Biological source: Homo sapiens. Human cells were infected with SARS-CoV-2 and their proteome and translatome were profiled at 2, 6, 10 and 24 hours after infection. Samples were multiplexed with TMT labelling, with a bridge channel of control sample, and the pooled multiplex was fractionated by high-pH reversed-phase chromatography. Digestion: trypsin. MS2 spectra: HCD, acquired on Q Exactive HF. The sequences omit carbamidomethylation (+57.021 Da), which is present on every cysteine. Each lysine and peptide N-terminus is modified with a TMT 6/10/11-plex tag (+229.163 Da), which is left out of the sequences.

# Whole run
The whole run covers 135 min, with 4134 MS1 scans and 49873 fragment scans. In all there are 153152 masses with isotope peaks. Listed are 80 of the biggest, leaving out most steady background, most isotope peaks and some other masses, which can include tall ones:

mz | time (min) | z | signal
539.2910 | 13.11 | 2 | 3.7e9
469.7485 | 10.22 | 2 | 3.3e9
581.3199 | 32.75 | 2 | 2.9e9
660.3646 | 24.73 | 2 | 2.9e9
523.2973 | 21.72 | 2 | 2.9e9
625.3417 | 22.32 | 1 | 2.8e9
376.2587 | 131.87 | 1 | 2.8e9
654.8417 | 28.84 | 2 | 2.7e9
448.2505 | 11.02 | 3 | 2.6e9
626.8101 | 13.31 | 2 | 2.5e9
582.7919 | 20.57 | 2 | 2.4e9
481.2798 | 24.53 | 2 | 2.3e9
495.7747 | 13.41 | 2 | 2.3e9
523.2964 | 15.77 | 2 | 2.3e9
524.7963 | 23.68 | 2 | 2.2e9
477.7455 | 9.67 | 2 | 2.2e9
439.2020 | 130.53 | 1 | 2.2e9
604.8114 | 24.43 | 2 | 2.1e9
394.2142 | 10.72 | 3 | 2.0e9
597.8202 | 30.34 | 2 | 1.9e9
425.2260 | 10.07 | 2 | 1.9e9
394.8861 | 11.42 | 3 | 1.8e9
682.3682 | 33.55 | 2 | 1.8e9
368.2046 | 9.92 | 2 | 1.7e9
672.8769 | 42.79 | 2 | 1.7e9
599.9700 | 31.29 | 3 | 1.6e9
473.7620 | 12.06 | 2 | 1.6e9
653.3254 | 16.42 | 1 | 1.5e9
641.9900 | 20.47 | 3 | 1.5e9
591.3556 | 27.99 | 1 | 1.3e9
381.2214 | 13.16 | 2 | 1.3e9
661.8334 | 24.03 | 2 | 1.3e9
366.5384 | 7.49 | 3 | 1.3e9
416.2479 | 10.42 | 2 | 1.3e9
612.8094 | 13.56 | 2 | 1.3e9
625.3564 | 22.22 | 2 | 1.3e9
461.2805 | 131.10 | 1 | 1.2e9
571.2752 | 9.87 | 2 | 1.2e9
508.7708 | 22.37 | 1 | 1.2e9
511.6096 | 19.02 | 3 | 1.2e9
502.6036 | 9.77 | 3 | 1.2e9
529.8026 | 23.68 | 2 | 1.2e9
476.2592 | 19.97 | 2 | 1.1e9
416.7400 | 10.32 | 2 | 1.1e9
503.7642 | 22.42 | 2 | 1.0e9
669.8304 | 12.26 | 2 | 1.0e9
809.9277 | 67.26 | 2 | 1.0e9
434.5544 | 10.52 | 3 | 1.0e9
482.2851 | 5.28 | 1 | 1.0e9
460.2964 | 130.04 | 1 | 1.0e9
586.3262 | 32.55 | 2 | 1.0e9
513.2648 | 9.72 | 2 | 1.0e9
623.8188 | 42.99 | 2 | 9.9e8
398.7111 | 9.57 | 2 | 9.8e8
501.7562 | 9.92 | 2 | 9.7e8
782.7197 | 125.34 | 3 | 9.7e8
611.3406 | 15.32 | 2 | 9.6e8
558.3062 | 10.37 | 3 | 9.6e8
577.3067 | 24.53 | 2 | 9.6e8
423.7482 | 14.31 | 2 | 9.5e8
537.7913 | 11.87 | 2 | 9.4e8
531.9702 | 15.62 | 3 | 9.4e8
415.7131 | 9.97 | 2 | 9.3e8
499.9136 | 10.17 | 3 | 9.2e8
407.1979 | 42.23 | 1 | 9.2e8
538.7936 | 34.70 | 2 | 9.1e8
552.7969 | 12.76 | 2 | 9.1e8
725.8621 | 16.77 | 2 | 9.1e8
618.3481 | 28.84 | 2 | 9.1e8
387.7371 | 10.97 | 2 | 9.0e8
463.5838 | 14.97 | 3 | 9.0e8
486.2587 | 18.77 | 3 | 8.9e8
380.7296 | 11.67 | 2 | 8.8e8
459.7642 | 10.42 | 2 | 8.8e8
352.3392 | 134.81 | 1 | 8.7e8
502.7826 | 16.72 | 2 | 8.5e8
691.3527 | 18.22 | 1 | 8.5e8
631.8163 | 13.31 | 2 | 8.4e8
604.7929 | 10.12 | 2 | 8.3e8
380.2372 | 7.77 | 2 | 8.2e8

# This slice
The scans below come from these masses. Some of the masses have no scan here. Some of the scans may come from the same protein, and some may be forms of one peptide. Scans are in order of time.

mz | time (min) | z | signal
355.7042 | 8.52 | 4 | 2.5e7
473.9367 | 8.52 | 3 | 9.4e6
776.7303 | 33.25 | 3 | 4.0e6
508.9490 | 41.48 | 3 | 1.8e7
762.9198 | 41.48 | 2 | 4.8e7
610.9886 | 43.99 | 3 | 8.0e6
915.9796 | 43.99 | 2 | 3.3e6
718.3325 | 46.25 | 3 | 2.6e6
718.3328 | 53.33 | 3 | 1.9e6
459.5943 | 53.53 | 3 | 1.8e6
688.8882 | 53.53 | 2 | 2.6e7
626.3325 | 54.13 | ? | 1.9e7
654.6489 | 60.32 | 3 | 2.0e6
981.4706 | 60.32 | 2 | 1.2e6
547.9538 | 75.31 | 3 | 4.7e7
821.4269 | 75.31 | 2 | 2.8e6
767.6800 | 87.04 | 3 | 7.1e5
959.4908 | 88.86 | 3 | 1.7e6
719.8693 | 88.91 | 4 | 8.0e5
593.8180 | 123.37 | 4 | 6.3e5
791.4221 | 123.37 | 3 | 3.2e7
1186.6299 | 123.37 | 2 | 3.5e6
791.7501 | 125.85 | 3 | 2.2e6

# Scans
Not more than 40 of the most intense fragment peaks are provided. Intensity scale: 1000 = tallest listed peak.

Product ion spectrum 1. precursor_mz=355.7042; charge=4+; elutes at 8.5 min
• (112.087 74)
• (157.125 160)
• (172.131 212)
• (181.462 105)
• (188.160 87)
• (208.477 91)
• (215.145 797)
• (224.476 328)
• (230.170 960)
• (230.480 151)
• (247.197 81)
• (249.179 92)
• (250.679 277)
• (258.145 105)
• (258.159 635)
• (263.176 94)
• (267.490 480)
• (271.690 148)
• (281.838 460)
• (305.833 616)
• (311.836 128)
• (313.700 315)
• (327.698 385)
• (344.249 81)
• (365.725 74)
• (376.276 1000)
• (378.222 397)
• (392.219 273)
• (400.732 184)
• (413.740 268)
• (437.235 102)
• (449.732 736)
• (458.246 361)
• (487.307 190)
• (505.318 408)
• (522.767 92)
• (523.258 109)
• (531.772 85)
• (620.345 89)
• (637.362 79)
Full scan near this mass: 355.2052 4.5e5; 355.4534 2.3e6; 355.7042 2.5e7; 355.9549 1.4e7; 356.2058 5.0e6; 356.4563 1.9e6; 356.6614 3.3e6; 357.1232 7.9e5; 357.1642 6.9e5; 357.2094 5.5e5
Marked peaks:
376.276	y(1)+ +K
505.318	y(2)+ +E
620.345	y(3)+ +D
271.690	b(2)++ +RR
181.462	b(2)+++
224.476	b(3)+++ +E
400.732	b(4)++ +E
267.490	b(4)+++
458.246	b(5)++ +D
305.833	b(5)+++
522.767	b(6)++ +E
487.307	y(2)-H2O+
263.176	b(2)-NH3++
327.698	b(3)-NH3++
392.219	b(4)-NH3++
449.732	b(5)-NH3++
112.087	imm. R-NH3
230.170	whole tag
Potential peptides:
- RREEDEK | very high

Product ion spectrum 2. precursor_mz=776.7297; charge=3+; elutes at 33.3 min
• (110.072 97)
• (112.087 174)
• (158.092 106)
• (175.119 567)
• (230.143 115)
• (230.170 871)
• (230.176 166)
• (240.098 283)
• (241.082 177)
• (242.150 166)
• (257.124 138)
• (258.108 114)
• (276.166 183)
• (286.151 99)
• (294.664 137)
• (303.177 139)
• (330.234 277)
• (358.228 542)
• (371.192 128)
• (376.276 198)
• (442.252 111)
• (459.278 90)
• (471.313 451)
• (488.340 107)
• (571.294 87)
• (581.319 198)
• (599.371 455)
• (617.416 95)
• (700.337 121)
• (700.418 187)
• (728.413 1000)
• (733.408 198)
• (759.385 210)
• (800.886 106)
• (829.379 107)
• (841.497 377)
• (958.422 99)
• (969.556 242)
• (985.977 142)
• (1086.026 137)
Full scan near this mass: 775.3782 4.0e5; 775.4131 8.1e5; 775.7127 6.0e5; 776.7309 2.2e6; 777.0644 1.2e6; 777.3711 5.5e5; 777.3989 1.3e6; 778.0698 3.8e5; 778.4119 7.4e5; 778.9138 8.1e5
Marked peaks:
175.119	y(1)+ +R
303.177	y(2)+ +Q
459.278	y(3)+ +R
230.143	y(3)++
294.664	y(4)++ +E
800.886	y(12)++
985.977	y(15)++ +LQE
358.228	b(1)+ +Q
471.313	b(2)+ +L
599.371	b(3)+ +Q
728.413	b(4)+ +E
841.497	b(5)+ +L
969.556	b(6)+ +Q
158.092	y(1)-NH3+
286.151	y(2)-NH3+
442.252	y(3)-NH3+
571.294	y(4)-NH3+
700.337	y(5)-NH3+
829.379	y(6)-NH3+
958.422	y(7)-NH3+
330.234	a(1)+
700.418	a(4)+
240.098	internal-QE-H2O
242.150	internal-LQ
257.124	internal-QQ
258.108	internal-QE
371.192	internal-LQE
112.087	imm. R-NH3
230.170	whole tag
Potential peptides:
- QLQELQQQQEEEERQR | very high

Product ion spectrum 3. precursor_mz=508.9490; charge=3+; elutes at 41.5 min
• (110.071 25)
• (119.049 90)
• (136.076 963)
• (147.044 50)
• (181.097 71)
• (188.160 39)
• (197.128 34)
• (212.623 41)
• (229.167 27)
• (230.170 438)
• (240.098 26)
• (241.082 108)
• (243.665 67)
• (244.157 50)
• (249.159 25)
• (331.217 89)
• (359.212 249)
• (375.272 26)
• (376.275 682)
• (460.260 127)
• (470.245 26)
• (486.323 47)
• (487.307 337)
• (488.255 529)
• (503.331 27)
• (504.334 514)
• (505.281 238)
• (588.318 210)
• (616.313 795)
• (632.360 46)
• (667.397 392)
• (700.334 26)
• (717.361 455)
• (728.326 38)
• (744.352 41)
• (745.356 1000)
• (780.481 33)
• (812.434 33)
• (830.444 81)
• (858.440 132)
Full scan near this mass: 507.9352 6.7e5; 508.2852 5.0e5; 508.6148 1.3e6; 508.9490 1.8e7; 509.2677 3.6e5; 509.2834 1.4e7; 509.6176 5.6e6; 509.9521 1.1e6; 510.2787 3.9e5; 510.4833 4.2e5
Marked peaks:
376.275	y(1)+ +K
504.334	y(2)+ +Q
667.397	y(3)+ +Y
780.481	y(4)+ +L
359.212	b(1)+ +E
488.255	b(2)+ +E
616.313	b(3)+ +Q
745.356	b(4)+ +E
858.440	b(5)+ +L
486.323	y(2)-H2O+
487.307	y(2)-NH3+
244.157	y(2)-NH3++
470.245	b(2)-H2O+
728.326	b(4)-NH3+
331.217	a(1)+
460.260	a(2)+
588.318	a(3)+
717.361	a(4)+
830.444	a(5)+
136.076	imm. Y
230.170	whole tag
Potential peptides:
- EEQELYQK | very high

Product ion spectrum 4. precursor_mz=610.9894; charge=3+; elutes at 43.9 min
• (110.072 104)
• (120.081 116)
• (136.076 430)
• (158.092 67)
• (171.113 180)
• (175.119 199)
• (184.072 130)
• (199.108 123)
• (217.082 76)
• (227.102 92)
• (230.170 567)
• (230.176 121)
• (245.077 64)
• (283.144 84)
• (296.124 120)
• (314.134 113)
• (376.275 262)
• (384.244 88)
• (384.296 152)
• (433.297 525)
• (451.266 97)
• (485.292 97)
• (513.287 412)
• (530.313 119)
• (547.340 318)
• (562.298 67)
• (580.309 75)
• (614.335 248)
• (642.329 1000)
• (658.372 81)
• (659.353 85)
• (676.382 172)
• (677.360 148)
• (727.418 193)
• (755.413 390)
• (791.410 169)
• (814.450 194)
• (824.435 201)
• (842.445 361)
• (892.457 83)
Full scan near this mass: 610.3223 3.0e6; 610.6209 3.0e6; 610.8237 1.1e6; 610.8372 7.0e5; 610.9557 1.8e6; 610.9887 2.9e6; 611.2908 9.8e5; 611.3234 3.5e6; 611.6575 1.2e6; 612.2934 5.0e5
Marked peaks:
376.275	y(1)+ +K
433.297	y(2)+ +G
547.340	y(3)+ +N
676.382	y(4)+ +E
791.410	y(5)+ +D
892.457	y(6)+ +T
384.244	b(2)+ +PG
513.287	b(3)+ +E
642.329	b(4)+ +E
755.413	b(5)+ +L
842.445	b(6)+ +S
530.313	y(3)-NH3+
658.372	y(4)-H2O+
659.353	y(4)-NH3+
824.435	b(6)-H2O+
485.292	a(3)+
614.335	a(4)+
727.418	a(5)+
814.450	a(6)+
171.113	internal-PT-CO
199.108	internal-PT
217.082	internal-TD
245.077	internal-DE
296.124	internal-PTD-H2O
314.134	internal-PTD
230.170	whole tag
Potential peptides:
- PGEELSPTDENGK | very high

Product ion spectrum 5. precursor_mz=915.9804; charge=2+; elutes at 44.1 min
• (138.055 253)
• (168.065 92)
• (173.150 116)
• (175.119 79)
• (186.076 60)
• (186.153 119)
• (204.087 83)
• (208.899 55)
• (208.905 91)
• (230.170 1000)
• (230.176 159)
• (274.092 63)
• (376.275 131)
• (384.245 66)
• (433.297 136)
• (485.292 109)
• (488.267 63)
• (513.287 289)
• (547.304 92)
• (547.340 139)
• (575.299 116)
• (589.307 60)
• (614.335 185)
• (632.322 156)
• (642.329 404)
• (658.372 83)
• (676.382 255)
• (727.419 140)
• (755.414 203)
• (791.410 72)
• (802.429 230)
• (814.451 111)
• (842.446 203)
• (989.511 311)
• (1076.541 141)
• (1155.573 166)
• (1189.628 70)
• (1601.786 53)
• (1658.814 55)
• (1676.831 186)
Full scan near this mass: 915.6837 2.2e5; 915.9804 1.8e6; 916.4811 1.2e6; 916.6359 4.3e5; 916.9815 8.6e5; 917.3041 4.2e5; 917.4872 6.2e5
The same neutral mass as scan 4, in a different charge state and at about the same time. The peaks in common include that scan's b(4)+, b(5)+, b(6)+, y(1)+, y(2)+, y(3)+, y(4)+ and y(5)+.
Marked peaks:
376.275	y(1)+ +K
433.297	y(2)+ +G
547.340	y(3)+ +N
676.382	y(4)+ +E
791.410	y(5)+ +D
989.511	y(7)+ +PT
1076.541	y(8)+ +S
1189.628	y(9)+ +L
384.245	b(2)+ +PG
513.287	b(3)+ +E
642.329	b(4)+ +E
755.414	b(5)+ +L
842.446	b(6)+ +S
1155.573	b(9)+ +PTD
658.372	y(4)-H2O+
485.292	a(3)+
614.335	a(4)+
727.419	a(5)+
814.451	a(6)+
230.170	whole tag
Potential peptides:
- PGEELSPTDENGK | very high

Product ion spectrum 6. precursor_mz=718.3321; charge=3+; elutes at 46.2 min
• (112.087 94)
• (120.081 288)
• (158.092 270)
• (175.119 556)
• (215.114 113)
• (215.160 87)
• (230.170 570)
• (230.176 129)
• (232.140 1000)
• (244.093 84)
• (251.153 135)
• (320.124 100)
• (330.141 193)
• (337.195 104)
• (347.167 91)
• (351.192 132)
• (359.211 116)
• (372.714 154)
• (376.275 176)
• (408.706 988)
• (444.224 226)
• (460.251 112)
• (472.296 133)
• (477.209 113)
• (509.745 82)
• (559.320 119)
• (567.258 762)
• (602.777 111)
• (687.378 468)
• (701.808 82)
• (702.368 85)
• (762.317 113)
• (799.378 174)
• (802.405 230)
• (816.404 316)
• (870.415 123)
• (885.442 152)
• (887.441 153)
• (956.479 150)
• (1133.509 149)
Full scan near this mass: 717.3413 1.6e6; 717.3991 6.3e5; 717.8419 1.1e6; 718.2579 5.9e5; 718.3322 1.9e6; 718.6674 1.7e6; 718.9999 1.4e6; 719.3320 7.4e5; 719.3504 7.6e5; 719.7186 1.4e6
Marked peaks:
175.119	y(1)+ +R
232.140	y(2)+ +G
347.167	y(3)+ +D
460.251	y(4)+ +L
559.320	y(5)+ +V
687.378	y(7)+ +GA
802.405	y(8)+ +D
251.153	b(2)++ +RD
351.192	b(4)++ +AE
816.404	b(5)+ +D
408.706	b(5)++
887.441	b(6)+ +A
444.224	b(6)++
509.745	b(7)++ +M
1133.509	b(8)+ +D
567.258	b(8)++
602.777	b(9)++ +A
762.317	b(12)++ +M[Oxidation]DG
158.092	y(1)-NH3+
215.114	y(2)-NH3+
330.141	y(3)-NH3+
885.442	y(9)-CH4SO+
956.479	y(10)-CH4SO+
799.378	b(5)-NH3+
870.415	b(6)-NH3+
244.093	internal-DGA
112.087	imm. R-NH3
230.170	whole tag
Potential peptides:
- RDAEDAMDAM[Oxidation]DGAVLDGR | very high

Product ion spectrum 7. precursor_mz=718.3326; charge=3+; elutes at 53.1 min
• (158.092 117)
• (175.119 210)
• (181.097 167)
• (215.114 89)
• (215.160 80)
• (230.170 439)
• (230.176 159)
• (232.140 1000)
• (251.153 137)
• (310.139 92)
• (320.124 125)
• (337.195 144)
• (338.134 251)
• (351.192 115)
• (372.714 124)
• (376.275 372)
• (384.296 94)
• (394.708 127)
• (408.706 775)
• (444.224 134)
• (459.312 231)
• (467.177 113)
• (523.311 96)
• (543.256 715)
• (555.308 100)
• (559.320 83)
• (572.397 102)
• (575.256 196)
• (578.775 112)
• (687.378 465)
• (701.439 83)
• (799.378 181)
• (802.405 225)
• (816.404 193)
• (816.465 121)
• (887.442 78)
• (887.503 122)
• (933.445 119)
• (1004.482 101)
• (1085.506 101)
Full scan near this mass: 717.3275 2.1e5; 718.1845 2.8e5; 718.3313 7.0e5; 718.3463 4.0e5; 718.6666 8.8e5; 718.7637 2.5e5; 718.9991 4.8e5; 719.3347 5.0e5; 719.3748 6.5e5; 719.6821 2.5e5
The same precursor as scan 6, but 7 min later. A modification may sit on another residue here, which would move the fragments between the two sites. The peaks in common include scan 6's b(5)++, b(6)+, b(6)++, y(1)+, y(2)+, y(5)+, y(7)+ and y(8)+.
Marked peaks:
175.119	y(1)+ +R
232.140	y(2)+ +G
559.320	y(5)+ +VLD
687.378	y(7)+ +GA
802.405	y(8)+ +D
933.445	y(9)+ +M
1004.482	y(10)+ +A
251.153	b(2)++ +RD
351.192	b(4)++ +AE
816.404	b(5)+ +D
408.706	b(5)++
887.442	b(6)+ +A
444.224	b(6)++
575.256	b(8)++ +M[Oxidation]D
158.092	y(1)-NH3+
215.114	y(2)-NH3+
555.308	b(3)-NH3+
799.378	b(5)-NH3+
1085.506	b(8)-CH4SO+
230.170	whole tag
Potential peptides:
- RDAEDAM[Oxidation]DAMDGAVLDGR | very high

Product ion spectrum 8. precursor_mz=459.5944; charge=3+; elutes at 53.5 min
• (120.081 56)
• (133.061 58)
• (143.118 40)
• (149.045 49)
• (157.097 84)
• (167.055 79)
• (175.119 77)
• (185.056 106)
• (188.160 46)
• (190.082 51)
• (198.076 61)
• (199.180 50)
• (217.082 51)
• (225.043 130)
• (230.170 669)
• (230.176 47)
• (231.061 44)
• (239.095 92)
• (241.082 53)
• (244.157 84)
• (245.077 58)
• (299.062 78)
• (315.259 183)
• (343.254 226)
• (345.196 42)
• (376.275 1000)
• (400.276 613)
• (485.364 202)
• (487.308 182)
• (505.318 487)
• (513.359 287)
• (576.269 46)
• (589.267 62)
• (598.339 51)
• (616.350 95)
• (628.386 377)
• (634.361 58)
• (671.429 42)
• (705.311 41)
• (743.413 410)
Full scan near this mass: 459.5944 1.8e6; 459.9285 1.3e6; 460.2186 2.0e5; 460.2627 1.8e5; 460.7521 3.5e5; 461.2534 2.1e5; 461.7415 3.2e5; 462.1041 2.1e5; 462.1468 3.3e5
Marked peaks:
376.275	y(1)+ +K
505.318	y(2)+ +E
634.361	y(3)+ +E
343.254	b(1)+ +I
400.276	b(2)+ +G
513.359	b(3)+ +L
628.386	b(4)+ +D
743.413	b(5)+ +D
487.308	y(2)-H2O+
244.157	y(2)-H2O++
616.350	y(3)-H2O+
315.259	a(1)+
485.364	a(3)+
217.082	internal-DE-CO
231.061	internal-DD
245.077	internal-DE
230.170	whole tag
Potential peptides:
- IGLDDEEK | very high

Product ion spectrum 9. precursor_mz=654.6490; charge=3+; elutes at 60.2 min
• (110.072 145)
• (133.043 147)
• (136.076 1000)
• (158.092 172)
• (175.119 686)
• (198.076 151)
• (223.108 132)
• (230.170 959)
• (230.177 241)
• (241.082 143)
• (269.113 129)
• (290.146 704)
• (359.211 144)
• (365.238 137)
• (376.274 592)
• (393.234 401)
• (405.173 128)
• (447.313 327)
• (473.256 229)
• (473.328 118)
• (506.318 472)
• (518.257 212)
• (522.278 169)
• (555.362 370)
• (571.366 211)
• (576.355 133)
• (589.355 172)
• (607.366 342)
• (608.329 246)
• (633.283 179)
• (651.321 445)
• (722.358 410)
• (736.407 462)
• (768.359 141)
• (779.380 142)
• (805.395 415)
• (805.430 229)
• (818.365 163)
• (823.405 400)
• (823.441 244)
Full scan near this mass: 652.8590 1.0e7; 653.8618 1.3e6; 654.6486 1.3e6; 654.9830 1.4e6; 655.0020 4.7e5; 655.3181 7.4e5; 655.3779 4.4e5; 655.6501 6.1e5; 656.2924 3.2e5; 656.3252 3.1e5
Marked peaks:
175.119	y(1)+ +R
290.146	y(2)+ +D
405.173	y(3)+ +D
518.257	y(4)+ +I
633.283	y(5)+ +D
818.365	y(7)+ +GQ
393.234	b(1)+ +Y
506.318	b(2)+ +L
607.366	b(3)+ +T
736.407	b(4)+ +E
823.441	b(5)+ +S
158.092	y(1)-NH3+
589.355	b(3)-H2O+
805.430	b(5)-H2O+
365.238	a(1)+
136.076	imm. Y
230.170	whole tag
Potential peptides:
- YLTESYGTGQDIDDR | very high

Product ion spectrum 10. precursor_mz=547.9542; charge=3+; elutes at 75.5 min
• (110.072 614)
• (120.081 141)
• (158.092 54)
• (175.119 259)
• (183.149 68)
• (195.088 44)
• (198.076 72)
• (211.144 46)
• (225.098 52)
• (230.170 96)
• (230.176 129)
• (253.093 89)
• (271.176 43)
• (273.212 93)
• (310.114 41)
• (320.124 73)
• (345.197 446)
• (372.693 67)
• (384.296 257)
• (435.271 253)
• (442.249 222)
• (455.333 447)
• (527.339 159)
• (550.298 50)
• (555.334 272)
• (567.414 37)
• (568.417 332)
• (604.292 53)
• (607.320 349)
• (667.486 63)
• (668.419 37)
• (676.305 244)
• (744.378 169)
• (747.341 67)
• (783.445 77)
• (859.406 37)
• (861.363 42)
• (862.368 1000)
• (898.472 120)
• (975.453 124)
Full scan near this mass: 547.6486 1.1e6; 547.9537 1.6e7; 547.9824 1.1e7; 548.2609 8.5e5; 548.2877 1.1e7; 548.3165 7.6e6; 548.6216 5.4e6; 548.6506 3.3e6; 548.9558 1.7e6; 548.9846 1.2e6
Marked peaks:
175.119	y(1)+ +R
435.271	y(3)+ +FI
550.298	y(4)+ +D
607.320	y(5)+ +G
744.378	y(6)+ +H
372.693	y(6)++
859.406	y(7)+ +D
345.197	b(1)+ +D
442.249	b(2)+ +P
555.334	b(3)+ +L
668.419	b(4)+ +L
783.445	b(5)+ +D
898.472	b(6)+ +D
604.292	b(9)++ +HGD
158.092	y(1)-NH3+
271.176	y(2)-NH3+
527.339	a(3)+
183.149	internal-PL-CO
195.088	internal-HG
211.144	internal-PL
225.098	internal-DH-CO
253.093	internal-DH
310.114	internal-DHG
320.124	internal-GDF
110.072	imm. H
120.081	imm. F
230.170	whole tag
Potential peptides:
- DPLLDDHGDFIR | very high

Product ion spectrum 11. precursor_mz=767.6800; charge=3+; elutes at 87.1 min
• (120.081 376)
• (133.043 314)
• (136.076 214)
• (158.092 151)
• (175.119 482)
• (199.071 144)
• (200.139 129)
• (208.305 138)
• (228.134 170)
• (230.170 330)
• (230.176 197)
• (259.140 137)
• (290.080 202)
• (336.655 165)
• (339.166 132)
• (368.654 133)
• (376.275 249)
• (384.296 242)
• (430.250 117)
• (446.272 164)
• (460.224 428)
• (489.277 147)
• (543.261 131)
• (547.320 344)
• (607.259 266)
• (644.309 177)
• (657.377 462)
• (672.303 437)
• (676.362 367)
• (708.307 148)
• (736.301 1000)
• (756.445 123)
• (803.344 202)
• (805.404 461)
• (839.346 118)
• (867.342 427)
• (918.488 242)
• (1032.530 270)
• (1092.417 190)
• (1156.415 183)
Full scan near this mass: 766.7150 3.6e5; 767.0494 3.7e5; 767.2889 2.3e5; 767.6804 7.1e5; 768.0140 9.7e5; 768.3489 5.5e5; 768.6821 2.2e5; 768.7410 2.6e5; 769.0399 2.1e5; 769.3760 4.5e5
Marked peaks:
175.119	y(1)+ +R
446.272	y(4)+ +GLT
547.320	y(5)+ +T
676.362	y(6)+ +E
805.404	y(7)+ +E
918.488	y(8)+ +L
1032.530	y(9)+ +N
460.224	b(2)+ +DD
607.259	b(3)+ +M[Oxidation]
736.301	b(4)+ +E
867.342	b(5)+ +M
1156.415	b(7)+ +CE
158.092	y(1)-NH3+
259.140	y(2)-NH3+
543.261	b(3)-CH4SO+
672.303	b(4)-CH4SO+
803.344	b(5)-CH4SO+
1092.417	b(7)-CH4SO+
708.307	a(4)+
839.346	a(5)+
200.139	internal-LN-CO
228.134	internal-LN
290.080	internal-CE
133.043	imm. C(cam)
230.170	whole tag
Potential peptides:
- DDM[Oxidation]EMCELNLEETGLTR | very high

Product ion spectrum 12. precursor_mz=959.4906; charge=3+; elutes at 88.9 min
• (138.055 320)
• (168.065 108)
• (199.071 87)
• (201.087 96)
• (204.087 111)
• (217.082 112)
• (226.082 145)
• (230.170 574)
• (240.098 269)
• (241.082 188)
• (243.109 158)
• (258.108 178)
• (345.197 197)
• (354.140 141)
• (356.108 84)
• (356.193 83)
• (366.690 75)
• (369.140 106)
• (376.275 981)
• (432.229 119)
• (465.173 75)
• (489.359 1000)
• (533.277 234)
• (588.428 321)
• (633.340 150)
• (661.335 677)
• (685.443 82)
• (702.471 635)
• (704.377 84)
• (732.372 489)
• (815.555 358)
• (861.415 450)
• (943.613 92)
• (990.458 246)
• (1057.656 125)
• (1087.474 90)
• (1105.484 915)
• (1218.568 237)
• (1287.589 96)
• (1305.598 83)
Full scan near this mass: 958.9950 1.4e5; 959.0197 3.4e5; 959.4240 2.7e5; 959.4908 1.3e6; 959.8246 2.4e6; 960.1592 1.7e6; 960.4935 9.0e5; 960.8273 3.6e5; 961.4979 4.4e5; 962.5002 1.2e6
Marked peaks:
376.275	y(1)+ +K
489.359	y(2)+ +L
588.428	y(3)+ +V
702.471	y(4)+ +N
815.555	y(5)+ +L
943.613	y(6)+ +Q
1057.656	y(7)+ +N
345.197	b(1)+ +D
432.229	b(2)+ +S
533.277	b(3)+ +T
661.335	b(4)+ +Q
732.372	b(5)+ +A
861.415	b(6)+ +E
990.458	b(7)+ +E
1105.484	b(8)+ +D
1218.568	b(9)+ +L
1305.598	b(10)+ +S
685.443	y(4)-NH3+
1087.474	b(8)-H2O+
1287.589	b(10)-H2O+
633.340	a(4)+
704.377	a(5)+
199.071	internal-SE-H2O
201.087	internal-AE
217.082	internal-SE
240.098	internal-EQ-H2O
243.109	internal-QN
258.108	internal-EQ
356.193	internal-NQL
230.170	whole tag
Potential peptides:
- DSTQAEEDLSEQEQNQLNVLK | very high

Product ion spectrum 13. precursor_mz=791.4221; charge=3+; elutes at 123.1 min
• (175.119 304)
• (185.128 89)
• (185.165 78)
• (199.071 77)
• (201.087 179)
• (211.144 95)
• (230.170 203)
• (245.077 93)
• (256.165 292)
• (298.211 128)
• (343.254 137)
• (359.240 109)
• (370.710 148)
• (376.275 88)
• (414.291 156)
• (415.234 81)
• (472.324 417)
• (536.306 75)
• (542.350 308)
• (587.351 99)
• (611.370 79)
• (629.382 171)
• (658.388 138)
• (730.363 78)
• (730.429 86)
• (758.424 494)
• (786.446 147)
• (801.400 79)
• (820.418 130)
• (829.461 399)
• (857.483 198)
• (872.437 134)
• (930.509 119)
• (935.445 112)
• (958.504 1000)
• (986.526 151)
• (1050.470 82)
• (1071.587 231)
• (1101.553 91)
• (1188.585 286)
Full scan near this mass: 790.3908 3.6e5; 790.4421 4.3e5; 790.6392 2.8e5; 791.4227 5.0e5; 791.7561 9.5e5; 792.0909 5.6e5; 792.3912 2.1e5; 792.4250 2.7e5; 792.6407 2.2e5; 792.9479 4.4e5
Marked peaks:
175.119	y(1)+ +R
359.240	y(3)+ +AL
472.324	y(4)+ +L
587.351	y(5)+ +D
658.388	y(6)+ +A
786.446	y(7)+ +Q
857.483	y(8)+ +A
986.526	y(9)+ +E
1101.553	y(10)+ +D
1188.585	y(11)+ +S
872.437	y(16)++
343.254	b(1)+ +I
414.291	b(2)+ +A
542.350	b(3)+ +Q
629.382	b(4)+ +S
758.424	b(5)+ +E
829.461	b(6)+ +A
958.504	b(7)+ +E
1071.587	b(8)+ +L
611.370	b(4)-H2O+
730.429	a(5)+
930.509	a(7)+
185.128	internal-LA
201.087	internal-EA
245.077	internal-DE
298.211	internal-LAL
230.170	whole tag
Potential peptides:
- IAQSEAELISDEAQADLALR | very high

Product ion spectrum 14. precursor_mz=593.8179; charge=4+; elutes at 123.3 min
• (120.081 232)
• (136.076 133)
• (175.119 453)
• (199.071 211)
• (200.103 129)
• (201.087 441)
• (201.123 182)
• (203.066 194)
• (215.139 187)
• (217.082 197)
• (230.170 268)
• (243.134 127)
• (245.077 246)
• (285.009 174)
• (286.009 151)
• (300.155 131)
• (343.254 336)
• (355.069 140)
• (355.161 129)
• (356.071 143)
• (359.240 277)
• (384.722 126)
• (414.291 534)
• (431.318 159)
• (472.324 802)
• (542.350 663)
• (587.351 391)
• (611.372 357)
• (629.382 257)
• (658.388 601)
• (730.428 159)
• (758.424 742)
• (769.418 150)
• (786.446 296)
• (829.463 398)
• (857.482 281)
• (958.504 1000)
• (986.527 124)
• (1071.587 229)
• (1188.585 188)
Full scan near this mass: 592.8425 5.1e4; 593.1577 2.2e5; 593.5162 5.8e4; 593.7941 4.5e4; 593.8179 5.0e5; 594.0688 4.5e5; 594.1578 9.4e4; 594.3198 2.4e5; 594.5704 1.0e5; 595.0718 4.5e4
The same neutral mass as scan 13, in a different charge state and at about the same time. Recurring here: that scan's y(3)+, y(4)+, y(5)+, y(6)+, y(7)+, y(8)+, y(9)+ and y(11)+.
Marked peaks:
175.119	y(1)+ +R
359.240	y(3)+ +AL
472.324	y(4)+ +L
587.351	y(5)+ +D
658.388	y(6)+ +A
786.446	y(7)+ +Q
857.482	y(8)+ +A
986.527	y(9)+ +E
1188.585	y(11)+ +SD
343.254	b(1)+ +I
414.291	b(2)+ +A
542.350	b(3)+ +Q
629.382	b(4)+ +S
758.424	b(5)+ +E
829.463	b(6)+ +A
958.504	b(7)+ +E
1071.587	b(8)+ +L
769.418	y(7)-NH3+
384.722	y(7)-H2O++
611.372	b(4)-H2O+
730.428	a(5)+
199.071	internal-SE-H2O
200.103	internal-AQ
201.087	internal-EA
201.123	internal-IS
203.066	internal-SD
215.139	internal-EL-CO
217.082	internal-SE
243.134	internal-EL
245.077	internal-DE
300.155	internal-ADL
230.170	whole tag
Potential peptides:
- IAQSEAELISDEAQADLALR | very high

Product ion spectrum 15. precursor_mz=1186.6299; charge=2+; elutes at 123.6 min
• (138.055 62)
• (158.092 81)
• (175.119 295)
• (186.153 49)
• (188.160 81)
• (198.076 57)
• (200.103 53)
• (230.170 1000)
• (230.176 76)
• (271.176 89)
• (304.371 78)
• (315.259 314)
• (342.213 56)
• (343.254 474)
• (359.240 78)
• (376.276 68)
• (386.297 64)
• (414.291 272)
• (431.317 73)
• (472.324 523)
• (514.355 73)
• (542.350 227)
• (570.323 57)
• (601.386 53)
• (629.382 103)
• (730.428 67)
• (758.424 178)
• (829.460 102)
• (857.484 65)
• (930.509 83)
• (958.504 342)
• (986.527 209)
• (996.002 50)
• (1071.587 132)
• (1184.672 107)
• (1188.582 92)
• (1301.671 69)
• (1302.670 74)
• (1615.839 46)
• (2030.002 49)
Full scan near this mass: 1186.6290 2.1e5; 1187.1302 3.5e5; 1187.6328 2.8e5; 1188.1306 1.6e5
Same neutral mass as scan 13, at another charge and at about the same time. Recurring here: scan 13's b(7)+, b(8)+, y(1)+, y(3)+, y(4)+, y(8)+, y(9)+ and y(11)+.
Marked peaks:
175.119	y(1)+ +R
359.240	y(3)+ +AL
472.324	y(4)+ +L
857.484	y(8)+
986.527	y(9)+ +E
1188.582	y(11)+ +SD
1301.671	y(12)+ +I
2030.002	y(19)+
343.254	b(1)+ +I
414.291	b(2)+ +A
542.350	b(3)+ +Q
629.382	b(4)+ +S
758.424	b(5)+ +E
829.460	b(6)+ +A
958.504	b(7)+ +E
1071.587	b(8)+ +L
1184.672	b(9)+ +I
158.092	y(1)-NH3+
271.176	y(2)-NH3+
342.213	y(3)-NH3+
570.323	y(5)-NH3+
315.259	a(1)+
386.297	a(2)+
514.355	a(3)+
601.386	a(4)+
730.428	a(5)+
930.509	a(7)+
200.103	internal-AQ
230.170	whole tag
1302.670	y(12)+ iso1
Potential peptides:
- IAQSEAELISDEAQADLALR | very high

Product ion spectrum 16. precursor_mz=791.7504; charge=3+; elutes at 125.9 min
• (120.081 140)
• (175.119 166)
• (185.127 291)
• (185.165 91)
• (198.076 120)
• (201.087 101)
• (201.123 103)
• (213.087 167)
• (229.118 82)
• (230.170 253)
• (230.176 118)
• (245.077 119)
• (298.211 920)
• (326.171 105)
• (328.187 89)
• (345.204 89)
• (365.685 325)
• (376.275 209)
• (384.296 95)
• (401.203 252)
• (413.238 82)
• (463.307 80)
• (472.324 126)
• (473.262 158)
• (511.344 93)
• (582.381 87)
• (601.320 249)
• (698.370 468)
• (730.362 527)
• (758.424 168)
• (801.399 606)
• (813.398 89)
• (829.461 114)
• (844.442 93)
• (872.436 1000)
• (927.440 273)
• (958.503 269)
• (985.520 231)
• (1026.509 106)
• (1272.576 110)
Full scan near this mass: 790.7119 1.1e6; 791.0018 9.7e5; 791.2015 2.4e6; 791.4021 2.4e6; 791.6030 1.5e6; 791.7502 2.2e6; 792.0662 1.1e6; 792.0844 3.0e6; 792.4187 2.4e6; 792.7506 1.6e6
Compared with scan 15, this peptide measures about 0.98 Da heavier. The peaks in common include scan 15's b(5)+, b(6)+, b(7)+, y(1)+ and y(4)+.
Marked peaks:
175.119	y(1)+ +R
472.324	y(4)+ +LAL
758.424	b(5)+
829.461	b(6)+ +A
958.503	b(7)+ +E
230.170	whole tag
Potential peptides:
- IAQSEAELISDEAQ[Deamidated]ADLALR | low

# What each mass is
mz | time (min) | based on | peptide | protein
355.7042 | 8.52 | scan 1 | RREEDEK | MYO6
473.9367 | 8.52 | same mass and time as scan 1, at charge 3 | RREEDEK | MYO6
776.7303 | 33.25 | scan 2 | QLQELQQQQEEEERQR | NOA1
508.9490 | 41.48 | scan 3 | EEQELYQK | MYO6
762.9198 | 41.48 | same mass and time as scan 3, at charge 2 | EEQELYQK | MYO6
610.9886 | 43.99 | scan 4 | PGEELSPTDENGK | AKR1C3
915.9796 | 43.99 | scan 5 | PGEELSPTDENGK | AKR1C3
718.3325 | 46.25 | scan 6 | RDAEDAMDAM[Oxidation]DGAVLDGR | SRSF2
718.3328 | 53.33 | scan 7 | RDAEDAM[Oxidation]DAMDGAVLDGR | SRSF2
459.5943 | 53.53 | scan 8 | IGLDDEEK | MYO6
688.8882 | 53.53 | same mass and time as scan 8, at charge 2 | IGLDDEEK | MYO6
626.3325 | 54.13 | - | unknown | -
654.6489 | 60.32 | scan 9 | YLTESYGTGQDIDDR | MYO6
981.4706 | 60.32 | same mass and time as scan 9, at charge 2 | YLTESYGTGQDIDDR | MYO6
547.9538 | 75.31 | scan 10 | DPLLDDHGDFIR | MYO6
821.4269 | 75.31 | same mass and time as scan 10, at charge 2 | DPLLDDHGDFIR | MYO6
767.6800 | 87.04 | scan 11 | DDM[Oxidation]EMCELNLEETGLTR | MYO6
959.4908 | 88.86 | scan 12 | DSTQAEEDLSEQEQNQLNVLK | NOA1
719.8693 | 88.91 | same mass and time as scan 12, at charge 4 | DSTQAEEDLSEQEQNQLNVLK | NOA1
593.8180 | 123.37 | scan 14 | IAQSEAELISDEAQADLALR | MYO6
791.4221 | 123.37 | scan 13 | IAQSEAELISDEAQADLALR | MYO6
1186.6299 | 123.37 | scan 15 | IAQSEAELISDEAQADLALR | MYO6
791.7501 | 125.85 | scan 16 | IAQSEAELISDEAQ[Deamidated]ADLALR (uncertain) | MYO6, if the peptide is right

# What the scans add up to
- Scans 1, 3, 8, 9, 10, 11, 13, 14 and 15: 7 peptides of Unconventional myosin-VI (MYO6, Q9UM54). These scans cover residues 167-181, 308-319, 327-334, 491-498, 939-945, 1016-1035 and 1231-1247 of its 1294 residues. Scan 16 may belong here too.
- Scans 2 and 12: 2 peptides of Nitric oxide-associated protein 1 (NOA1, Q8NC60). These scans cover residues 90-105 and 410-430 of its 698 residues.